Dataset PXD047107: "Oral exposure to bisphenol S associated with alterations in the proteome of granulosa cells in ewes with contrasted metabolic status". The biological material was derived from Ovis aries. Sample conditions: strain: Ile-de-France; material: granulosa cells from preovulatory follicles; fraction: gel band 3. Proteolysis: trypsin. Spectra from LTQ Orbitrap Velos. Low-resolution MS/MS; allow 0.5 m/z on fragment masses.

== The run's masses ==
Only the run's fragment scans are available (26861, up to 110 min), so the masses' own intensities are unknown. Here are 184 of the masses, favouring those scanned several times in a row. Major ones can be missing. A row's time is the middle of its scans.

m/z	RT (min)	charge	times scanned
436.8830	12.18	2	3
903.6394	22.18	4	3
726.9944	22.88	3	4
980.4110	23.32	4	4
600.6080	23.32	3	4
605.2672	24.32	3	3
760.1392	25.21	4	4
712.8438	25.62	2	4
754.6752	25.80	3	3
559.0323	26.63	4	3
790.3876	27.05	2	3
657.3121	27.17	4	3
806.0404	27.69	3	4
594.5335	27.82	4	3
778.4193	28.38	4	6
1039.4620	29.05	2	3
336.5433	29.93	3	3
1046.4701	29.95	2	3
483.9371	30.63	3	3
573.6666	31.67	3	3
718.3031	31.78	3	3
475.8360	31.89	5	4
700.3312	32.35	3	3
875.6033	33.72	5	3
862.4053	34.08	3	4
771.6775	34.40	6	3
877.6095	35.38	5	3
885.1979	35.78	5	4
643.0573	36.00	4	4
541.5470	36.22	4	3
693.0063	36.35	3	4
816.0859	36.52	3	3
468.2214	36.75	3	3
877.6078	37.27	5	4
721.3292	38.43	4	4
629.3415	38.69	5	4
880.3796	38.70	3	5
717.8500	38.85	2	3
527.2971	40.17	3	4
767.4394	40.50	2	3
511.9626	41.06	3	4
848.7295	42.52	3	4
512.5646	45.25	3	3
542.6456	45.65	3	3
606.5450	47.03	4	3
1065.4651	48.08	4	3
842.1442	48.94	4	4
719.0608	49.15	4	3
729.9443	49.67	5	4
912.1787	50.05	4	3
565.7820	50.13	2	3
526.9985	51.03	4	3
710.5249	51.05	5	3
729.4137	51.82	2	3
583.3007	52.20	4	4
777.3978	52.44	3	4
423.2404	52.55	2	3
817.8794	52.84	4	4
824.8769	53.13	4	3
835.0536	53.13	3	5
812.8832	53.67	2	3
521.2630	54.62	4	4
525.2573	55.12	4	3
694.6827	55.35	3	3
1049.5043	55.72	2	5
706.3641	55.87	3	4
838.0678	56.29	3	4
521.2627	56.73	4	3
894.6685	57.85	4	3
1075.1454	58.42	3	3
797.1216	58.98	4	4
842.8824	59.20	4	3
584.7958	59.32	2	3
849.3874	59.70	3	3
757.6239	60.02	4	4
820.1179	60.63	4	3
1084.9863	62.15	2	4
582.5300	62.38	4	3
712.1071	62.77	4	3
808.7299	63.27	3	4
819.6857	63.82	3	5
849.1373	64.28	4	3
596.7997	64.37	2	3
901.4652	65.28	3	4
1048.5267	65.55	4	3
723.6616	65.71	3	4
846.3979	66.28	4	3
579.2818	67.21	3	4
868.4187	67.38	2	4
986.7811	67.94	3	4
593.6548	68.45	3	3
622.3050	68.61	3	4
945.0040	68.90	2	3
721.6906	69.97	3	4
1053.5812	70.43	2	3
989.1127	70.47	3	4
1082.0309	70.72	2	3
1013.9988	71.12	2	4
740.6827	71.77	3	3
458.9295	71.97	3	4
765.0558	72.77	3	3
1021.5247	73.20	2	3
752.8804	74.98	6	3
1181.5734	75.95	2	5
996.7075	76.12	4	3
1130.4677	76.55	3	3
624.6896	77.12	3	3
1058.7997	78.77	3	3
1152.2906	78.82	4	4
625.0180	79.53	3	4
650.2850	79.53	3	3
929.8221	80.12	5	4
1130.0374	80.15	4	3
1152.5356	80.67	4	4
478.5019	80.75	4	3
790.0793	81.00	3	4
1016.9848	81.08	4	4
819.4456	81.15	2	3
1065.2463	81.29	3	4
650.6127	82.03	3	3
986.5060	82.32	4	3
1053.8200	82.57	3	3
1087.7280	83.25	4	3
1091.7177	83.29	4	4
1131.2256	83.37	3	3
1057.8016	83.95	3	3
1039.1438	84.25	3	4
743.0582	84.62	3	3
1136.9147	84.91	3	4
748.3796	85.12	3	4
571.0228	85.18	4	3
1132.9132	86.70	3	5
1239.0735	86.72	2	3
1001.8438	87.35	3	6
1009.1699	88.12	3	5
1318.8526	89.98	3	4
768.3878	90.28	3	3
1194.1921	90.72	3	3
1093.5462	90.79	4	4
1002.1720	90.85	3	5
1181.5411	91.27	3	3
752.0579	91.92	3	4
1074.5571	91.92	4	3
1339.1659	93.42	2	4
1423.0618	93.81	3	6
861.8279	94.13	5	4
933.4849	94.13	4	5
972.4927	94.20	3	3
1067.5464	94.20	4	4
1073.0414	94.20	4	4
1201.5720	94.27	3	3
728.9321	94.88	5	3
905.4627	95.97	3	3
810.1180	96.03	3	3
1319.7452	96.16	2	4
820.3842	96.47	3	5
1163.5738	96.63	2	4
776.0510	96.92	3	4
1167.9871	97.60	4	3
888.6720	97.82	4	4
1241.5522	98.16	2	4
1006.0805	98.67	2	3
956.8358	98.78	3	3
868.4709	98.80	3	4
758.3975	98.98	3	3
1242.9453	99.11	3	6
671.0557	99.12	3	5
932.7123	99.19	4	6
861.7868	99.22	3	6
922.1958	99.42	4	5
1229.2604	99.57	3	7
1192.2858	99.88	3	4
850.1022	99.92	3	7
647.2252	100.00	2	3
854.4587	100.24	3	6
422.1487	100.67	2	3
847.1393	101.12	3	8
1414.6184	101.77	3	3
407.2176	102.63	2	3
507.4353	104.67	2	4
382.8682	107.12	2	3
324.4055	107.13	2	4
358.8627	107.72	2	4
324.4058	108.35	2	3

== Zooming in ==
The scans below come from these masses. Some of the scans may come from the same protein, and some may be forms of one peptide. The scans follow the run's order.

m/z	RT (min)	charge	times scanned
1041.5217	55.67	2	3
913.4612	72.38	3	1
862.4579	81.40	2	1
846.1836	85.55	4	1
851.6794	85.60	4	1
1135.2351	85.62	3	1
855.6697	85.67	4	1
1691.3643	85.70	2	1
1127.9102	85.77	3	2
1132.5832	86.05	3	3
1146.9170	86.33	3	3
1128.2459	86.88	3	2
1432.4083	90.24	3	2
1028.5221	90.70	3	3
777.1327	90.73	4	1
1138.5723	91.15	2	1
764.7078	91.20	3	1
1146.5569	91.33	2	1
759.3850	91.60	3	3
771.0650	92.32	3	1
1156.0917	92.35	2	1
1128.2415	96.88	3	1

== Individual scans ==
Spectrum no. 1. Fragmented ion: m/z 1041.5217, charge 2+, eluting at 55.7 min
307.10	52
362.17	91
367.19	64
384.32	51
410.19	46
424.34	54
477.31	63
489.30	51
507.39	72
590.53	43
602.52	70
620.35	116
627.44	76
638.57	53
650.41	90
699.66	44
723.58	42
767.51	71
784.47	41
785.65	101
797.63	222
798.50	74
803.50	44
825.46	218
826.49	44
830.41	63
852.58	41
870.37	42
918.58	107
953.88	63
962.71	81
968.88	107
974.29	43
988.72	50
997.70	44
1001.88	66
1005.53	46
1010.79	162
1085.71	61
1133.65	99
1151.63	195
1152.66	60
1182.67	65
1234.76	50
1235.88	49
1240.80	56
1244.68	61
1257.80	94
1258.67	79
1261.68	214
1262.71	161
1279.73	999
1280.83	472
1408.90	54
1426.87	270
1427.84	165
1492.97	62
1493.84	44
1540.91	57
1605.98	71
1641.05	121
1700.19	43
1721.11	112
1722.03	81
Peptide candidates:
1) SAPSVTLFPPSKEELDTNK, carrying a sodium ion in place of a proton (+21.982 Da) at an undetermined site | 90%
Explained peaks: 362.17 y3 | 424.34 b5-H2O | 477.31 y4 | 590.53 y5 | 638.57 b7-H2O | 785.65 b8-H2O | 803.50 b8 | 852.58 y7-H2O | 962.71 y17++ | 968.88 b18++ | 997.70 b10 | 1085.71 y9 | 1182.67 y10 | 1261.68 y11-H2O | 1262.71 y11-H2O 13C | 1279.73 y11 | 1280.83 y11 13C | 1408.90 y12-H2O | 1426.87 y12 | 1427.84 y12 13C | 1492.97 b14 | 1493.84 b14 13C | 1605.98 b15 | 1641.05 y14 | 1721.11 b16 | 1722.03 b16 13C

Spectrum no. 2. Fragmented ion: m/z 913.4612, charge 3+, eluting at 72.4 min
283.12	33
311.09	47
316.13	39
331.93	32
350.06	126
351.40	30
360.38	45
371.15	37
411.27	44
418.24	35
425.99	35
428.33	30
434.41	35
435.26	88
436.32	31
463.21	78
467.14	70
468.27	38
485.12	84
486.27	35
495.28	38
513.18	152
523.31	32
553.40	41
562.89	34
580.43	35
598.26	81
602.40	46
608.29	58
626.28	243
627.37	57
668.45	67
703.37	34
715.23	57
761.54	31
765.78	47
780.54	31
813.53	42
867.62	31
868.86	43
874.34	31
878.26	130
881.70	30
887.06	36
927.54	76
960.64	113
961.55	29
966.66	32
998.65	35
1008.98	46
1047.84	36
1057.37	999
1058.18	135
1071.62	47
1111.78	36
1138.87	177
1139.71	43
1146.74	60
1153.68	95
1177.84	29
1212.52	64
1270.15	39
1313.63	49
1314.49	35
Peptide candidates:
1) ISDFYPGSVNVVWKADGSTINQNVK | 99%
Explained peaks: 316.13 b3 | 360.38 y3 | 435.26 a4 | 463.21 b4 | 598.26 a5 | 602.40 y5 | 608.29 b5-H2O | 626.28 b5 | 627.37 b5 13C | 878.26 y16-H2O++ or y16-NH3++ | 887.06 y16++ | 960.64 y9 | 961.55 y9 13C | 1057.37 y20++ | 1138.87 y21++ | 1146.74 y11

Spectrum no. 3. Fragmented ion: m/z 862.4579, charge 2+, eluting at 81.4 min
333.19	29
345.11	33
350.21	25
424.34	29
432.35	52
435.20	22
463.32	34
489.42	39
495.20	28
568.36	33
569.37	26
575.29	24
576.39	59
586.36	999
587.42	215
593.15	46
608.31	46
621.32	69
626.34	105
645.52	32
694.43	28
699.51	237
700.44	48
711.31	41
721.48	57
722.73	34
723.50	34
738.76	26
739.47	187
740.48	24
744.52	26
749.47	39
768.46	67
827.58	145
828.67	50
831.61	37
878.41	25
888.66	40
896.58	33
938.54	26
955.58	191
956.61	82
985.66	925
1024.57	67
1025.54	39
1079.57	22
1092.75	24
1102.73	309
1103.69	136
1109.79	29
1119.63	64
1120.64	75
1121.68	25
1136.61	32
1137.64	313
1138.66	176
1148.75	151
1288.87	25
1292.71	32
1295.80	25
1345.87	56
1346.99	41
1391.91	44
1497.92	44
Peptide candidates:
1) LISDFYPGSVNVVWK | 99%
Explained peaks: 333.19 y2 | 432.35 y3 | 576.39 b5 | 645.52 y5 | 721.48 b6-H2O | 739.47 b6 | 740.48 b6 13C | 744.52 y6 | 749.47 y13++ | 831.61 y7 | 888.66 y8 | 985.66 y9 | 1079.57 b10 | 1148.75 y10 | 1292.71 b12 | 1295.80 y11 | 1391.91 b13 | 1497.92 y13

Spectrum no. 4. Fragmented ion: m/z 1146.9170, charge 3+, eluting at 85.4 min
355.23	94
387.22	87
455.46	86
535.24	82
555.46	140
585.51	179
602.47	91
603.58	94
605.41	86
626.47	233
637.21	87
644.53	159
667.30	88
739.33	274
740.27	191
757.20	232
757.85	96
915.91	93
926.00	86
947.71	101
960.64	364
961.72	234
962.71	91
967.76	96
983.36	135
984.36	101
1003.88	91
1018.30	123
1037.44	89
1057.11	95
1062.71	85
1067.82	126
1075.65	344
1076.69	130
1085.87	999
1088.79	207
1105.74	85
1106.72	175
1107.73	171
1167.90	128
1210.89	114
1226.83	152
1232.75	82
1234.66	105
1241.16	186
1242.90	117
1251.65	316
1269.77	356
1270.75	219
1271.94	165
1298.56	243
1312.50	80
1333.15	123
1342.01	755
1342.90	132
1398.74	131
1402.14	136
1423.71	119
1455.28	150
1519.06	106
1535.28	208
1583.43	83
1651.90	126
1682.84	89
Peptide candidates:
1) ATVVC[+57.0215]LISDFYPGSVNVVWK[+57.0215]ADGSTINQNVK | 35%
Explained peaks: 602.47 y5 | 626.47 b6-H2O | 644.53 b6 | 915.91 y16++ | 960.64 y9 | 1037.44 y19++ | 1075.65 y10 | 1076.69 y10 13C | 1085.87 y20++ | 1106.72 b10 | 1251.65 b11-H2O | 1269.77 b11 | 1270.75 b11 13C | 1298.56 y23++ | 1312.50 b24++ | 1342.01 y24++ | 1423.71 b13

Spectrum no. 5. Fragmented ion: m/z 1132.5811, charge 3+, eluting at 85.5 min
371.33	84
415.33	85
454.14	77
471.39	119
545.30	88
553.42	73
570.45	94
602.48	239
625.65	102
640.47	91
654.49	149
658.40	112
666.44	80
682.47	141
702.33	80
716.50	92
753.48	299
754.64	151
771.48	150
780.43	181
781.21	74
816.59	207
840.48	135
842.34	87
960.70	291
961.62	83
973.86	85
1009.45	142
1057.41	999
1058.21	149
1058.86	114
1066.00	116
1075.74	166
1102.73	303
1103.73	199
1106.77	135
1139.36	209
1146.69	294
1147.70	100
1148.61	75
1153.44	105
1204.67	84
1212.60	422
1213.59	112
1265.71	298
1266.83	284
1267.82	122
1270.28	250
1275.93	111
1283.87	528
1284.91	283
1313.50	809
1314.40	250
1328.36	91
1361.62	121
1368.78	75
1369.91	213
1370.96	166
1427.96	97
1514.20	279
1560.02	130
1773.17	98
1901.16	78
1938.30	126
Peptide candidates:
1) ATVVC[+71.0371]LISDFYPGSVNVVWKADGSTINQNVK | 40%
Explained peaks: 371.33 b4 | 471.39 y4-NH3 | 545.30 b5 | 602.48 y5 | 640.47 b6-H2O | 658.40 b6 | 753.48 b7-H2O or y21-H2O+++ | 816.59 y7 | 960.70 y9 | 961.62 y9 13C | 1057.41 y20++ | 1075.74 y10 | 1102.73 b10-H2O | 1103.73 b10-H2O 13C | 1146.69 y11 | 1147.70 y11 13C | 1212.60 y22++ | 1265.71 b11-H2O | 1266.83 b11-H2O 13C | 1283.87 b11 | 1284.91 b11 13C | 1313.50 y24++ | 1369.91 y25++ | 1560.02 y14 | 1773.17 y16

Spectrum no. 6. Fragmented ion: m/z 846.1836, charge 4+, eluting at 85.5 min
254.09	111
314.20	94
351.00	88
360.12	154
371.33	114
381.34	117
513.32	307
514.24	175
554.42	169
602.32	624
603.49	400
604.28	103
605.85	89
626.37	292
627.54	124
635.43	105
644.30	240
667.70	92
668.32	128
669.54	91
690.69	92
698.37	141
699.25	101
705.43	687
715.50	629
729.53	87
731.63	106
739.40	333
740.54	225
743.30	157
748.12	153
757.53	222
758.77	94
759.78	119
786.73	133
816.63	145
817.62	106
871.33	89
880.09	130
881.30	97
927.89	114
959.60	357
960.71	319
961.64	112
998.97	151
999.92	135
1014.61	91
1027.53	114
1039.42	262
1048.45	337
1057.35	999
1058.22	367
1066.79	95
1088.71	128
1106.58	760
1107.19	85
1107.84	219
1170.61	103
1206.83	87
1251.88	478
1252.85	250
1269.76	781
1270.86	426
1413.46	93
Against scan 2, the neutral mass is about 643.34 Da heavier. Shared peaks include scan 2's y3, y5 and y20++. Shifted by that mass: scan 2's b3 to 959.60 (b9 here), b4 to 1106.58 (b10 here).
Peptide candidates:
1) ATVVC[+57.0215]LISDFYPGSVNVVWKADGSTINQNVK | 90%
Explained peaks: 360.12 y3 | 371.33 b4 | 513.32 b5-H2O | 602.32 y5 | 626.37 b6-H2O | 627.54 b6-H2O 13C | 644.30 b6 | 705.43 y20+++ | 715.50 y6 | 729.53 a7 | 739.40 b7-H2O | 757.53 b7 | 759.78 y21+++ | 816.63 y7 | 959.60 b9 | 1057.35 y20++ | 1088.71 b10-H2O | 1106.58 b10 | 1269.76 b11 or y23++

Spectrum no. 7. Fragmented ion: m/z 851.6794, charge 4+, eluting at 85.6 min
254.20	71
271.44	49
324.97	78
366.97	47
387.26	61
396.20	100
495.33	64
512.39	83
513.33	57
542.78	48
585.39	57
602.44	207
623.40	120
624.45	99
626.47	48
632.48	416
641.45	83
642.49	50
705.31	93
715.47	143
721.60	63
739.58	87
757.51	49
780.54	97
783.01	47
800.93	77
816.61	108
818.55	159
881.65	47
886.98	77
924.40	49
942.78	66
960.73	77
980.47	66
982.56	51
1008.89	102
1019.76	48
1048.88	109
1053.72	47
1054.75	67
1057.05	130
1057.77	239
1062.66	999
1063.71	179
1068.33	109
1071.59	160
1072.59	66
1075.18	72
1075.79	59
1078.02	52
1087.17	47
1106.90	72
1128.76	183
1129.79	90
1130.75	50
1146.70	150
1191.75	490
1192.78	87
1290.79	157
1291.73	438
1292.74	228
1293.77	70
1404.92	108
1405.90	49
Compared with scan 6, the neutral mass is about 21.98 Da heavier. The peaks in common include that scan's b7, y5, y6, y7 and y20+++.
Peptide candidates:
1) ATVVC[+57.0215]LISDFYPGSVNVVWKADGSTINQNVK, carrying a sodium ion in place of a proton (+21.982 Da) at an undetermined site | 90%
Explained peaks: 254.20 b3-H2O | 585.39 y5-NH3 | 602.44 y5 | 626.47 b6-H2O | 705.31 y20+++ | 715.47 y6 | 739.58 b7-H2O | 757.51 b7 | 780.54 y14++ | 816.61 y7 | 886.98 y16++ | 960.73 y9 | 1008.89 y19++ | 1075.79 y10 | 1128.76 b10 or y11-H2O | 1146.70 y11 | 1291.73 b11 | 1292.74 b11 13C

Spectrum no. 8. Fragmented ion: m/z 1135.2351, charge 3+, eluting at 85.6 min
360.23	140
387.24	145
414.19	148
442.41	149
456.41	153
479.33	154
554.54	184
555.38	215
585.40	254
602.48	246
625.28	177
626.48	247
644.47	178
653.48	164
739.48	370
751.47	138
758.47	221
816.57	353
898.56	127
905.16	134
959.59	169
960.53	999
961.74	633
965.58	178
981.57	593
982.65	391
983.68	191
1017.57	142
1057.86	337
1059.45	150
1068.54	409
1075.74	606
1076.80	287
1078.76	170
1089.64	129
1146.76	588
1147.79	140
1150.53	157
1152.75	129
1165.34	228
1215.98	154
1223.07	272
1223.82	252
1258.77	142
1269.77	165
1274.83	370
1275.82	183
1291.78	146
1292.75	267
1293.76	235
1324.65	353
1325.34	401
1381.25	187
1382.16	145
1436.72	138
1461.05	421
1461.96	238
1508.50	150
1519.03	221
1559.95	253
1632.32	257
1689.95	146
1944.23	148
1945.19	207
Peptide candidates: no peptide assigned

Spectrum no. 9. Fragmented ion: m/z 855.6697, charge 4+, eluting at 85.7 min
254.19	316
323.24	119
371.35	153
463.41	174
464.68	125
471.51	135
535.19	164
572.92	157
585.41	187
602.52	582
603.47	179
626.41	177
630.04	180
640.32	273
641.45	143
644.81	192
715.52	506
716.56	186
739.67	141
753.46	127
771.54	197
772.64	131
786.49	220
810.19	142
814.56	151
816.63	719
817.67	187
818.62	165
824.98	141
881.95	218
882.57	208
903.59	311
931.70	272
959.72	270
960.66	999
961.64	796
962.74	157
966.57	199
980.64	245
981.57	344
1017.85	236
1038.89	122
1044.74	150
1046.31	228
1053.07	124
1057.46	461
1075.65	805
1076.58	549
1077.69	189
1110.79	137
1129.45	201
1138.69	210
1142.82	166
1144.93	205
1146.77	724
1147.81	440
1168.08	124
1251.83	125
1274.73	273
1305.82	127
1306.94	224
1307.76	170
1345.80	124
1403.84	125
Peptide candidates:
1) ATVVC[+57.0215]LISDFYPGSVNVVWKADGSTINQNVK + a calcium ion in place of two protons (+37.947 Da) (site open) | 40%
Explained peaks: 254.19 b3-H2O | 371.35 b4 | 585.41 y5-NH3 | 602.52 y5 | 603.47 y5 13C | 626.41 b6-H2O | 715.52 y6 | 716.56 y6 13C | 816.63 y7 | 817.67 y7 13C | 903.59 y8 | 960.66 y9 | 1057.46 y20++ | 1075.65 y10 | 1076.58 y10 13C | 1138.69 y21++ | 1146.77 y11 | 1147.81 y11 13C | 1274.73 y12

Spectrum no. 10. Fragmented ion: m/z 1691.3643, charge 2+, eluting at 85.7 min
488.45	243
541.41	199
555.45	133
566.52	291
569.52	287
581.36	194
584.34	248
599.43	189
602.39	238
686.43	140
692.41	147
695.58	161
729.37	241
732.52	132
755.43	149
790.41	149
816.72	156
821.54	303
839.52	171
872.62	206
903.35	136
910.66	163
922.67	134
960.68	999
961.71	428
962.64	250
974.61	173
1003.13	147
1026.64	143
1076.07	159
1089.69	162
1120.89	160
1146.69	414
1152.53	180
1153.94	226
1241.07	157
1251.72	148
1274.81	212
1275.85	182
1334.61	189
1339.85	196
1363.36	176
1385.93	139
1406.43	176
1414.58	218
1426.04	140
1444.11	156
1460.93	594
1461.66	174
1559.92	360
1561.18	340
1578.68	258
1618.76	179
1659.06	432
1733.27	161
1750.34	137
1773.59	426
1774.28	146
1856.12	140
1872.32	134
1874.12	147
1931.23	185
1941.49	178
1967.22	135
Against scan 7, the neutral mass is about 21.97 Da lighter. Recurring here: that scan's y5, y9 and y11.
Peptide candidates:
1) ATVVC[+57.0215]LISDFYPGSVNVVWKADGSTINQNVK | 99%
Explained peaks: 488.45 y4 | 602.39 y5 | 816.72 y7 or a8 | 960.68 y9 | 961.71 y9 13C | 1089.69 b10-NH3 | 1146.69 y11 | 1251.72 b11-H2O | 1274.81 y12 | 1275.85 y12 13C | 1460.93 y13 | 1559.92 y14 | 1659.06 y15

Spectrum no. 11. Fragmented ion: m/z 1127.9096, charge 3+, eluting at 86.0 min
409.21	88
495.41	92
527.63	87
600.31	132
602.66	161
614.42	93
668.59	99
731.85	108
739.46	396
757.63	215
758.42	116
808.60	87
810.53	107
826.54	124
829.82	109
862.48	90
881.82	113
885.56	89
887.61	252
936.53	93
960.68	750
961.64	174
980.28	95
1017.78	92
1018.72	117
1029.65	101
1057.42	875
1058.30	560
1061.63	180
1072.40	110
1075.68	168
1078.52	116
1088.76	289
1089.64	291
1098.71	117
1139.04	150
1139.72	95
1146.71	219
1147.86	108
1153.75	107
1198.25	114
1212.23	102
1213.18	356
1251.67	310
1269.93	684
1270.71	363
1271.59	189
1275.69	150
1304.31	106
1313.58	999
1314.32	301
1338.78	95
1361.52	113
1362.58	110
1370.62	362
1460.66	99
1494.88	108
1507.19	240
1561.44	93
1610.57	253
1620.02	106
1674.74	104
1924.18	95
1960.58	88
Relative to scan 7, this peptide measures about 21.98 Da lighter. Recurring here: that scan's b7, y9, y10 and y11.
Peptide candidates:
1) ATVVC[+57.0215]LISDFYPGSVNVVWKADGSTINQNVK | 90%
Explained peaks: 757.63 b7 | 808.60 y22+++ | 826.54 b8-H2O | 862.48 b16++ | 885.56 y8-H2O | 936.53 y17++ | 960.68 y9 | 980.28 y18++ | 1057.42 y20++ | 1075.68 y10 | 1088.76 b10-H2O | 1139.04 y21++ | 1146.71 y11 | 1147.86 y11 13C | 1251.67 b11-H2O | 1269.93 y23++ | 1304.31 y24-H2O++ | 1313.58 y24++

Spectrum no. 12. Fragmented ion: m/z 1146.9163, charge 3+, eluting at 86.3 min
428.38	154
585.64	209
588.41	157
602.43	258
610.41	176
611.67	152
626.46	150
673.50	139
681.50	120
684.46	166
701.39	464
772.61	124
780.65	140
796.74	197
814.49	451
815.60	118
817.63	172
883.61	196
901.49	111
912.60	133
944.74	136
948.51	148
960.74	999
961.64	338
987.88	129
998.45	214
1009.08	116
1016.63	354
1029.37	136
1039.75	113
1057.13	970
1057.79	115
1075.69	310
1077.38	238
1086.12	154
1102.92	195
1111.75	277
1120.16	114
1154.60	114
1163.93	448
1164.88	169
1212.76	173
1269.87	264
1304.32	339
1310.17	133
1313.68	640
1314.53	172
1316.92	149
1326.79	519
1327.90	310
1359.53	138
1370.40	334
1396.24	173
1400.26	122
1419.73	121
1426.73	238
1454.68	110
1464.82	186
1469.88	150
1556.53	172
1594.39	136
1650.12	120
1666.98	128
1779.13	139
Peptide candidates:
1) [+57.0215]-ATVVC[+57.0215]LISDFYPGSVNVVWKADGSTINQNVK | 40%
Explained peaks: 428.38 b4 | 588.41 b5 | 602.43 y5 | 701.39 b6 | 780.65 y14++ | 814.49 b7 | 815.60 b7 13C | 883.61 b8-H2O | 901.49 b8 | 960.74 y9 | 961.64 y9 13C | 1016.63 b9 | 1057.13 y20++ | 1075.69 y10 | 1163.93 b10 | 1164.88 b10 13C | 1269.87 y23++ | 1326.79 b11 | 1327.90 b11 13C | 1426.73 y26++ | 1666.98 b15

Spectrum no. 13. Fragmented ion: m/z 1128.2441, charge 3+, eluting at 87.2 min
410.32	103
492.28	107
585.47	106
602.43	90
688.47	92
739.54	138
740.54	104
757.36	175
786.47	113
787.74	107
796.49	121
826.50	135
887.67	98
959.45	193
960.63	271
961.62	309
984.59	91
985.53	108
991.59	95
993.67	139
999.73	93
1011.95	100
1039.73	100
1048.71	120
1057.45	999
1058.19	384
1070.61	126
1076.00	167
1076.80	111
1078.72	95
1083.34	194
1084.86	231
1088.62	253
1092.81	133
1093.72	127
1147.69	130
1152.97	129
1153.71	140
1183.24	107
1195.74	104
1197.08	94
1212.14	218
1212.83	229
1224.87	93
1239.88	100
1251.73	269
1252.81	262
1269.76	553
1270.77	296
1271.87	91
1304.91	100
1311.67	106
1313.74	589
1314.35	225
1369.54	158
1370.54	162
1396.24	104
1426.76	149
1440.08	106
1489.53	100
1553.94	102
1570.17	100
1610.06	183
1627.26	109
Peptide candidates:
1) ATVVC[+57.0215]LISDFYPGSVN[+0.9840]VVWKADGSTINQNVK | 35%
2) ATVVC[+57.0215]LISDFYPGSVNVVWKADGSTIN[+0.9840]QNVK | 15%
3) ATVVC[+57.0215]LISDFYPGSVNVVWKADGSTINQN[+0.9840]VK | 10%
4) ATVVC[+57.0215]LISDFYPGSVNVVWKADGSTINQNVK isolated at M+1 | 5%
Explained peaks under the best match: 585.47 y5-NH3 | 602.43 y5 | 739.54 b7-H2O | 757.36 b7 | 796.49 b15-H2O++ | 826.50 b8-H2O | 887.67 y16++ | 959.45 b9 | 960.63 y9 | 961.62 b18++ | 1057.45 y20++ | 1088.62 b10-H2O | 1212.14 b22++ | 1251.73 b11-H2O | 1252.81 b11-H2O 13C | 1269.76 b11 | 1270.77 b11 13C | 1313.74 y24++ | 1370.54 y25++ | 1426.76 y26++ | 1610.06 b30-H2O++ or b15

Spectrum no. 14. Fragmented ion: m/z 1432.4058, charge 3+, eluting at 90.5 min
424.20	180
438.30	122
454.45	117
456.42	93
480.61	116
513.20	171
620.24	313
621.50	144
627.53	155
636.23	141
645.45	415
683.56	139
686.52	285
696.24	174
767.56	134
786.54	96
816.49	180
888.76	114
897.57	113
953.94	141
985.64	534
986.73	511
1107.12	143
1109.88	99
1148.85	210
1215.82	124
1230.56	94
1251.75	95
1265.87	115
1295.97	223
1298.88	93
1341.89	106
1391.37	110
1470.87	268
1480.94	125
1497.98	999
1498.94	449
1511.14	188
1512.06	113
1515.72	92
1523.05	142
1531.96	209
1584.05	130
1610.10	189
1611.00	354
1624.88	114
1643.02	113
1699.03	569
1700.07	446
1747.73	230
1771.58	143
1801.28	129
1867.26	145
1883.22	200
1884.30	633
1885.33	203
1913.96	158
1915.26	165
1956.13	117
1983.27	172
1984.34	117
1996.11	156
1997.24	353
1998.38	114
Compared with scan 3, the neutral mass is about 2571.29 Da heavier. Recurring here: that scan's y5, y8, y9, y10, y11 and y13.
Peptide candidates:
1) SAPSVTLFPPSKEELDTNKATVVC[+57.0215]LISDFYPGSVNVVWK | 90%
Explained peaks: 627.53 y5-H2O | 645.45 y5 | 888.76 y8 | 985.64 y9 | 1148.85 y10 | 1295.97 y11 | 1341.89 b13 | 1470.87 b14 | 1480.94 y13-NH3 | 1497.98 y13 | 1498.94 y13 13C | 1584.05 b15 | 1611.00 y14 | 1883.22 b35++ | 1884.30 y16 | 1885.33 y16 13C | 1913.96 b18 | 1983.27 y17 | 1984.34 y17 13C

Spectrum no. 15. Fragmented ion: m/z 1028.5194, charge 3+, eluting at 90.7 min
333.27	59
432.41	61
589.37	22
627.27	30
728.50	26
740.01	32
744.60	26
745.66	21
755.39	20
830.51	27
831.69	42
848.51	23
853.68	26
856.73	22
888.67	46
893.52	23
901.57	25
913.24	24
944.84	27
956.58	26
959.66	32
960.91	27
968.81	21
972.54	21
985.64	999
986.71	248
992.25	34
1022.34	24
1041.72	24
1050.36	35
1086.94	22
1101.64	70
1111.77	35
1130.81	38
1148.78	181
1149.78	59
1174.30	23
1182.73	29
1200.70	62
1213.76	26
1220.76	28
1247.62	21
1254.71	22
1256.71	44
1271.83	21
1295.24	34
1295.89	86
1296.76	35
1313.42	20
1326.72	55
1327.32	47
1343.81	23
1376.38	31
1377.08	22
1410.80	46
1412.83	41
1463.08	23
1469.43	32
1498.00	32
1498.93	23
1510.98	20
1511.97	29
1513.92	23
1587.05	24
Against scan 14, the neutral mass is about 1211.66 Da lighter. The peaks in common include scan 14's y8, y9, y10, y11 and y13.
Peptide candidates:
1) EELDTNKATVVC[+57.0215]LISDFYPGSVNVVWK | 99%
Explained peaks: 333.27 y2 | 432.41 y3 | 744.60 y6 | 830.51 b7 | 831.69 y7 | 888.67 y8 | 901.57 b8 | 985.64 y9 | 986.71 y9 13C | 992.25 y17++ | 1101.64 b10 | 1148.78 y10 | 1149.78 y10 13C | 1200.70 b11 | 1295.89 y11 | 1296.76 y11 13C | 1326.72 b24++ | 1376.38 b25++ | 1410.80 y12 | 1498.00 y13 | 1498.93 y13 13C | 1587.05 b14

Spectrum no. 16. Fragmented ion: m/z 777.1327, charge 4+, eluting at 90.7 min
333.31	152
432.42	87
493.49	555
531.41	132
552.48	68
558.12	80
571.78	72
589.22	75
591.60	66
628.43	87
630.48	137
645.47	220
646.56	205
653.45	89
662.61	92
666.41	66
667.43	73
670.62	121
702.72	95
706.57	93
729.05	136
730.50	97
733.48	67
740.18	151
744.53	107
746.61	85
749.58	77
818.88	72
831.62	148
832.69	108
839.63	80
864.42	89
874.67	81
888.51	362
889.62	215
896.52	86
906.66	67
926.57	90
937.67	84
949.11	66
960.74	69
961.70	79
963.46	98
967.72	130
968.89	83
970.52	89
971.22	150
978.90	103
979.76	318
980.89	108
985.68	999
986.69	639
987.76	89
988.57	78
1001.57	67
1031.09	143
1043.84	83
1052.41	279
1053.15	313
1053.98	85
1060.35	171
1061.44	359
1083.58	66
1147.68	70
Peptide candidates:
1) EELDTNKATVVC[+57.0215]LISDFYPGSVNVVWK with a sodium ion in place of a proton (+21.982 Da) (unlocalised) | 40%
Explained peaks: 333.31 y2 | 432.42 y3 | 493.49 y9++ | 531.41 y4 | 628.43 y5-NH3 | 645.47 y5 | 744.53 y6 | 831.62 y7 | 888.51 y8 | 889.62 y8 13C | 970.52 b17-H2O++ | 979.76 b17++ | 985.68 y9 | 986.69 y9 13C | 1061.44 b18++ | 1083.58 b10-H2O

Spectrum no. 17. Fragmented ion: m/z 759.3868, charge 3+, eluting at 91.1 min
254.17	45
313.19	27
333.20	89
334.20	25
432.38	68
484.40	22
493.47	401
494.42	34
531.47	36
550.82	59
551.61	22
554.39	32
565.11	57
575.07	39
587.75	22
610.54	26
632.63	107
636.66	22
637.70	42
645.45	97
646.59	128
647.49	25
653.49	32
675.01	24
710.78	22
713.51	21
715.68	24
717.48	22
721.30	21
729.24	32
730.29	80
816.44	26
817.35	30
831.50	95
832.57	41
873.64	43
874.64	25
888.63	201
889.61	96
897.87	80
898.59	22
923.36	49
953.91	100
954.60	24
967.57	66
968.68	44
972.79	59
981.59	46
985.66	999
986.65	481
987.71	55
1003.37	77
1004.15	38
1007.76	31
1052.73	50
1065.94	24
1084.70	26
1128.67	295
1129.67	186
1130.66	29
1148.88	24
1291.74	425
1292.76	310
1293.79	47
Relative to scan 3, this peptide measures about 552.24 Da heavier. The peaks in common include scan 3's y2, y3, y5, y7, y8 and y9. Moved by the same mass: scan 3's b5 to 1128.67 (b10 here), b6 to 1291.74 (b11 here).
Peptide candidates:
1) ATVVC[+57.0215]LISDFYPGSVNVVWK plus a sodium ion in place of a proton (+21.982 Da), site not determined | 90%
Explained peaks: 333.20 y2 | 432.38 y3 | 493.47 y9++ | 575.07 y10++ | 645.45 y5 | 646.59 b11++ | 831.50 y7 | 832.57 y7 13C | 888.63 y8 | 889.61 y8 13C | 953.91 y16++ | 981.59 b9 | 985.66 y9 | 986.65 y9 13C | 1052.73 y18++ | 1128.67 b10 | 1129.67 b10 13C | 1291.74 b11 | 1292.76 b11 13C

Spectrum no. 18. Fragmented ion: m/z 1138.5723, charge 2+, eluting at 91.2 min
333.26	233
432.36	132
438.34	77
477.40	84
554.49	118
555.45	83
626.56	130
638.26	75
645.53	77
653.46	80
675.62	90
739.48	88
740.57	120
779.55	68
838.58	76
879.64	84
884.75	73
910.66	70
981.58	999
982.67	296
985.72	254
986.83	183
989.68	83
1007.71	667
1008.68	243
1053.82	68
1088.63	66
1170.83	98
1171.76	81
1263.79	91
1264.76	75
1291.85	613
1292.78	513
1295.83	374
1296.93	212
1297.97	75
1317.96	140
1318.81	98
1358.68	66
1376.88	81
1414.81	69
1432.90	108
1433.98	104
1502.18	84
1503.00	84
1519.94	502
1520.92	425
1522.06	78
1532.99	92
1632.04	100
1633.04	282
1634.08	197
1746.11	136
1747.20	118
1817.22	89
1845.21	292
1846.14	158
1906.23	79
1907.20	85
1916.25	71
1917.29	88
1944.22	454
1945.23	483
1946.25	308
The same neutral mass as scan 17, at another charge and at about the same time. The peaks in common include scan 17's b9, b11, y2, y3, y5 and y9.
Peptide candidates:
1) ATVVC[+57.0215]LISDFYPGSVNVVWK and a sodium ion in place of a proton (+21.982 Da), position not fixed by the fragments | 90%
Explained peaks: 333.26 y2 | 432.36 y3 | 626.56 b6-H2O | 645.53 y5 | 739.48 b7-H2O | 981.58 b9 | 982.67 b9 13C | 985.72 y9 | 986.83 y9 13C | 1263.79 a11 | 1291.85 b11 | 1292.78 b11 13C | 1295.83 y11 | 1296.93 y11 13C | 1414.81 y12-H2O | 1432.90 y12 | 1433.98 y12 13C | 1519.94 y13 | 1520.92 y13 13C | 1532.99 b14 | 1632.04 b15 | 1633.04 y14 | 1634.08 y14 13C | 1746.11 y15 or b16 | 1845.21 b17 | 1846.14 b17 13C | 1906.23 y16 | 1907.20 y16 13C | 1916.25 a18 | 1944.22 b18 | 1945.23 b18 13C

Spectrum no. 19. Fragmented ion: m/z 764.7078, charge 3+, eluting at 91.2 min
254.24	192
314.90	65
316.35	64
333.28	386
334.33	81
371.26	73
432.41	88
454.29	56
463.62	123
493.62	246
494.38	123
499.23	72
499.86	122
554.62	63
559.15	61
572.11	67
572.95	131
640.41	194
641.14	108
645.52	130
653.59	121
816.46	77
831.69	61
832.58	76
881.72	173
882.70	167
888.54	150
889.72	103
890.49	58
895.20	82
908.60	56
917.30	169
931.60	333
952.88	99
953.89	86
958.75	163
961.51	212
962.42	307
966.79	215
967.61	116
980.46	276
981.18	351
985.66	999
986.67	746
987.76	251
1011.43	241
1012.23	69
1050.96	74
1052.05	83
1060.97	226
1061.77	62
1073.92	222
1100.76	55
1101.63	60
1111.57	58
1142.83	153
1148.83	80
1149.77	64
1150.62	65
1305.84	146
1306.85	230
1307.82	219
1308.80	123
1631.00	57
Compared with scan 17, this peptide measures about 15.96 Da heavier. Recurring here: scan 17's y2, y3, y5, y7, y8, y9 and y9++. Shifted by that mass, divided by the ion's charge: that scan's y16++ to 961.51, y18++ to 1060.97.
Peptide candidates:
1) ATVVC[+57.0215]LISDFYPGSVNVVWK and a potassium ion in place of a proton (+37.956 Da), position not fixed by the fragments | 90%
Explained peaks: 254.24 b3-H2O | 316.35 y2-NH3 | 333.28 y2 | 371.26 b4 | 432.41 y3 | 493.62 y9++ | 572.95 b10++ | 645.52 y5 | 831.69 y7 | 881.72 y15++ or b16++ | 888.54 y8 | 889.72 y8 13C | 961.51 y16++ | 985.66 y9 | 986.67 y9 13C | 1011.43 y17++ | 1060.97 y18++ | 1073.92 b19++ | 1148.83 y10 | 1149.77 y10 13C

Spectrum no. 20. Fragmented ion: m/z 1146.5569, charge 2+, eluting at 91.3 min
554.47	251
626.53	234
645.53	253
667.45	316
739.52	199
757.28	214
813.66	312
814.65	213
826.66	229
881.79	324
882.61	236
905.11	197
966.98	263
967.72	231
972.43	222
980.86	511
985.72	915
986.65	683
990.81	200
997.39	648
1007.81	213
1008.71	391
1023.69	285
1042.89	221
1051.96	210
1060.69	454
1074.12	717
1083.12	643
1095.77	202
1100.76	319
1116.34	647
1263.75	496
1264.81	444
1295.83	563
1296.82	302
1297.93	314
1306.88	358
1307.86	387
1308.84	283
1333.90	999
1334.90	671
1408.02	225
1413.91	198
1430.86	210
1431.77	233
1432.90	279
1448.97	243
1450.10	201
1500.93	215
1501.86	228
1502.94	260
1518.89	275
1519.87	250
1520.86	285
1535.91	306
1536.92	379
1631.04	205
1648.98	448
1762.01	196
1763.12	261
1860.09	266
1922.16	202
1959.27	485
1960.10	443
Same neutral mass as scan 19, at another charge and at about the same time. A modification may sit on another residue here, which would move the fragments between the two sites. Shared peaks include that scan's y5, y9 and y18++.
Peptide candidates:
1) ATVVC[+57.0215]LISDFYPGSVNVVWK with a calcium ion in place of two protons (+37.947 Da) (unlocalised) | 90%
Explained peaks: 626.53 b6-H2O | 645.53 y5 | 739.52 b7-H2O | 813.66 y7-H2O | 826.66 b8-H2O | 881.79 y15++ | 967.72 y9-H2O | 985.72 y9 | 986.65 y9 13C | 1060.69 y18++ | 1295.83 y11 | 1296.82 y11 13C | 1307.86 b11 | 1308.84 b11 13C | 1430.86 y12-H2O | 1431.77 y12-NH3 | 1448.97 y12 | 1450.10 y12 13C | 1518.89 y13-NH3 | 1519.87 y13-NH3 13C | 1520.86 a14 | 1535.91 y13 | 1648.98 y14 | 1762.01 y15 | 1763.12 y15 13C | 1922.16 y16

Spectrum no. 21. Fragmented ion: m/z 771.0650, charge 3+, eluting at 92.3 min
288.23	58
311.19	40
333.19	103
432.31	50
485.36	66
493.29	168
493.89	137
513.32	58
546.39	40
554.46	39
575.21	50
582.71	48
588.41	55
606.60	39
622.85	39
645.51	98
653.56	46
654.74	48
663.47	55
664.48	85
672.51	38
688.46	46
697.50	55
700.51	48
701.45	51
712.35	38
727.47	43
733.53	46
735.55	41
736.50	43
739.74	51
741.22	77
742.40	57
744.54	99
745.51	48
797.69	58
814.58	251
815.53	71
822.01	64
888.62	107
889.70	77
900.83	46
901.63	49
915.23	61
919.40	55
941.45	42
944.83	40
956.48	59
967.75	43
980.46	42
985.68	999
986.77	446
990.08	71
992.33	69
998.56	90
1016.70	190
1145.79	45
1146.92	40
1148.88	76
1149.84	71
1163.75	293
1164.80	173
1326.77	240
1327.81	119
Compared with scan 19, this peptide measures about 19.07 Da heavier. The peaks in common include scan 19's y2, y3, y5, y8, y9 and y9++.
Peptide candidates:
1) [+57.0215]-ATVVC[+57.0215]LISDFYPGSVNVVWK | 70%
Explained peaks: 333.19 y2 | 432.31 y3 | 493.29 y9++ | 588.41 b5 | 645.51 y5 | 701.45 b6 | 744.54 y6 | 745.51 y6 13C | 814.58 b7 | 815.53 b7 13C | 888.62 y8 | 889.70 y8 13C | 901.63 b8 | 967.75 y9-H2O | 985.68 y9 | 986.77 y9 13C | 990.08 b18++ | 992.33 y17++ | 998.56 b9-H2O | 1016.70 b9 | 1163.75 b10 | 1164.80 b10 13C | 1326.77 b11 | 1327.81 b11 13C

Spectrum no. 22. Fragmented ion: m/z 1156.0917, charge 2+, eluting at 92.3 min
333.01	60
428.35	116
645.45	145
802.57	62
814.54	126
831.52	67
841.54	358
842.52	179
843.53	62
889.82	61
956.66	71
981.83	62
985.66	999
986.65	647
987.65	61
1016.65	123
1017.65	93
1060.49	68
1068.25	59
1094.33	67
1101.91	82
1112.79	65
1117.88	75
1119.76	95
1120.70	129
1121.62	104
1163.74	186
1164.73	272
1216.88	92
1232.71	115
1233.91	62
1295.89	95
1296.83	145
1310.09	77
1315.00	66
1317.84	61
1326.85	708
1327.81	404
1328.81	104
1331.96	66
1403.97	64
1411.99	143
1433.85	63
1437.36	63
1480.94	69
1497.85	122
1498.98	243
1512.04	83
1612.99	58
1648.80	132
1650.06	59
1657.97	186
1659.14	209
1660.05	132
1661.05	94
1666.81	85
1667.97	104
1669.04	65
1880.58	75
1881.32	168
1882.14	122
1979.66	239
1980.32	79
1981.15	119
Peptide candidates:
1) [+57.0215]-ATVVC[+57.0215]LISDFYPGSVNVVWK | 35%
Explained peaks: 428.35 b4 | 645.45 y5 | 814.54 b7 | 831.52 y7 | 985.66 y9 | 986.65 y9 13C | 1016.65 b9 | 1017.65 b9 13C | 1163.74 b10 | 1295.89 y11 | 1326.85 b11 | 1327.81 b11 13C | 1497.85 y13 | 1666.81 b15 | 1667.97 b15 13C

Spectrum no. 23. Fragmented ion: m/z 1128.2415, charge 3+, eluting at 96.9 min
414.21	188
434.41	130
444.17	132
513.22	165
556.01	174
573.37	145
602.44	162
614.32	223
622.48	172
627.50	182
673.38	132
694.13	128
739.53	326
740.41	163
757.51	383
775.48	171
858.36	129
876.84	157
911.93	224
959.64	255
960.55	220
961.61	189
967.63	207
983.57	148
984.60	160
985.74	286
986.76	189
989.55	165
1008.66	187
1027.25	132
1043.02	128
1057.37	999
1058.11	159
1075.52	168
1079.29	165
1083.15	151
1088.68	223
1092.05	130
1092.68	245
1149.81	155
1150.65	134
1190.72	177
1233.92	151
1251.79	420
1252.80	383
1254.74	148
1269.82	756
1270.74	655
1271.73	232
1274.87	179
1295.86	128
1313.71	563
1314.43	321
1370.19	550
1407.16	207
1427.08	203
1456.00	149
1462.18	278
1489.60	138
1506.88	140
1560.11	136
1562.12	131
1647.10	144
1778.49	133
Against scan 10, the neutral mass is about 0.99 Da heavier. The peaks in common include scan 10's y5, y12 and y14.
Peptide candidates:
1) ATVVC[+57.0215]LISDFYPGSVN[+0.9840]VVWKADGSTINQNVK | 55%
Explained peaks: 602.44 y5 | 673.38 y19+++ | 739.53 b7-H2O | 740.41 b7-H2O 13C | 757.51 b7 | 959.64 b9 | 1057.37 y20++ | 1075.52 y10 | 1088.68 b10-H2O | 1251.79 b11-H2O | 1252.80 b11-H2O 13C | 1269.82 b11 | 1270.74 b11 13C | 1274.87 y12 | 1313.71 y24++ | 1370.19 y25++ | 1427.08 y26++ | 1506.88 y27++ | 1560.11 y14

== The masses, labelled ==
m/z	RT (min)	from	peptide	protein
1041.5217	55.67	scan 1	SAPSVTLFPPSKEELDTNK and a sodium ion in place of a proton (+21.982 Da), position not fixed by the fragments	Ig-like domain-containing protein (A0A836CU14)
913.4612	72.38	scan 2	ISDFYPGSVNVVWKADGSTINQNVK	Ig-like domain-containing protein (A0A836CU14)
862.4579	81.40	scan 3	LISDFYPGSVNVVWK	Ig-like domain-containing protein (A0A836CU14)
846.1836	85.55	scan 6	ATVVC[+57.0215]LISDFYPGSVNVVWKADGSTINQNVK	Ig-like domain-containing protein (A0A836CU14)
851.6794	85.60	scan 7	ATVVC[+57.0215]LISDFYPGSVNVVWKADGSTINQNVK plus a sodium ion in place of a proton (+21.982 Da), site not determined	Ig-like domain-containing protein (A0A836CU14)
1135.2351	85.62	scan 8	unlabelled	-
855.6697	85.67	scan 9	ATVVC[+57.0215]LISDFYPGSVNVVWKADGSTINQNVK plus a calcium ion in place of two protons (+37.947 Da), site not determined (only a guess)	Ig-like domain-containing protein (A0A836CU14), if the peptide is right
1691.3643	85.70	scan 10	ATVVC[+57.0215]LISDFYPGSVNVVWKADGSTINQNVK	Ig-like domain-containing protein (A0A836CU14)
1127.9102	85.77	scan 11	ATVVC[+57.0215]LISDFYPGSVNVVWKADGSTINQNVK	Ig-like domain-containing protein (A0A836CU14)
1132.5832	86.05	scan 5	ATVVC[+71.0371]LISDFYPGSVNVVWKADGSTINQNVK (only a guess)	Ig-like domain-containing protein (A0A836CU14), if the peptide is right
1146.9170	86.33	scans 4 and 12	[+57.0215]-ATVVC[+57.0215]LISDFYPGSVNVVWKADGSTINQNVK (only a guess)	Ig-like domain-containing protein (A0A836CU14), if the peptide is right
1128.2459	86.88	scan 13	ATVVC[+57.0215]LISDFYPGSVN[+0.9840]VVWKADGSTINQNVK (only a guess)	Ig-like domain-containing protein (A0A836CU14), if the peptide is right
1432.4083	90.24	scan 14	SAPSVTLFPPSKEELDTNKATVVC[+57.0215]LISDFYPGSVNVVWK	Ig-like domain-containing protein (A0A836CU14)
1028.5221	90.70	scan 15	EELDTNKATVVC[+57.0215]LISDFYPGSVNVVWK	Ig-like domain-containing protein (A0A836CU14)
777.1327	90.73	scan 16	EELDTNKATVVC[+57.0215]LISDFYPGSVNVVWK with a sodium ion in place of a proton (+21.982 Da) (unlocalised) (only a guess)	Ig-like domain-containing protein (A0A836CU14), if the peptide is right
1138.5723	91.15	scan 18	ATVVC[+57.0215]LISDFYPGSVNVVWK with a sodium ion in place of a proton (+21.982 Da); the site is not settled	Ig-like domain-containing protein (A0A836CU14)
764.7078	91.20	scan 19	ATVVC[+57.0215]LISDFYPGSVNVVWK and a potassium ion in place of a proton (+37.956 Da), position not fixed by the fragments	Ig-like domain-containing protein (A0A836CU14)
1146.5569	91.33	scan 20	ATVVC[+57.0215]LISDFYPGSVNVVWK plus a calcium ion in place of two protons (+37.947 Da), site not determined	Ig-like domain-containing protein (A0A836CU14)
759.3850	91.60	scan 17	ATVVC[+57.0215]LISDFYPGSVNVVWK + a sodium ion in place of a proton (+21.982 Da) (site open)	Ig-like domain-containing protein (A0A836CU14)
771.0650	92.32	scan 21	[+57.0215]-ATVVC[+57.0215]LISDFYPGSVNVVWK (uncertain)	Ig-like domain-containing protein (A0A836CU14), if the peptide is right
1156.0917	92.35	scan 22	[+57.0215]-ATVVC[+57.0215]LISDFYPGSVNVVWK (only a guess)	Ig-like domain-containing protein (A0A836CU14), if the peptide is right
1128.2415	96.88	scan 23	ATVVC[+57.0215]LISDFYPGSVN[+0.9840]VVWKADGSTINQNVK (uncertain)	Ig-like domain-containing protein (A0A836CU14), if the peptide is right

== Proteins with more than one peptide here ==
- Scans 1, 2, 3, 6, 7, 10, 11, 14, 15, 17, 18, 19 and 20: 7 peptides of Ig-like domain-containing protein (JEQ12_007521, A0A836CU14). These scans cover residues 354-403 of its 455 residues. Scans 4, 5, 9, 12, 13, 16, 21, 22 and 23 may belong here too.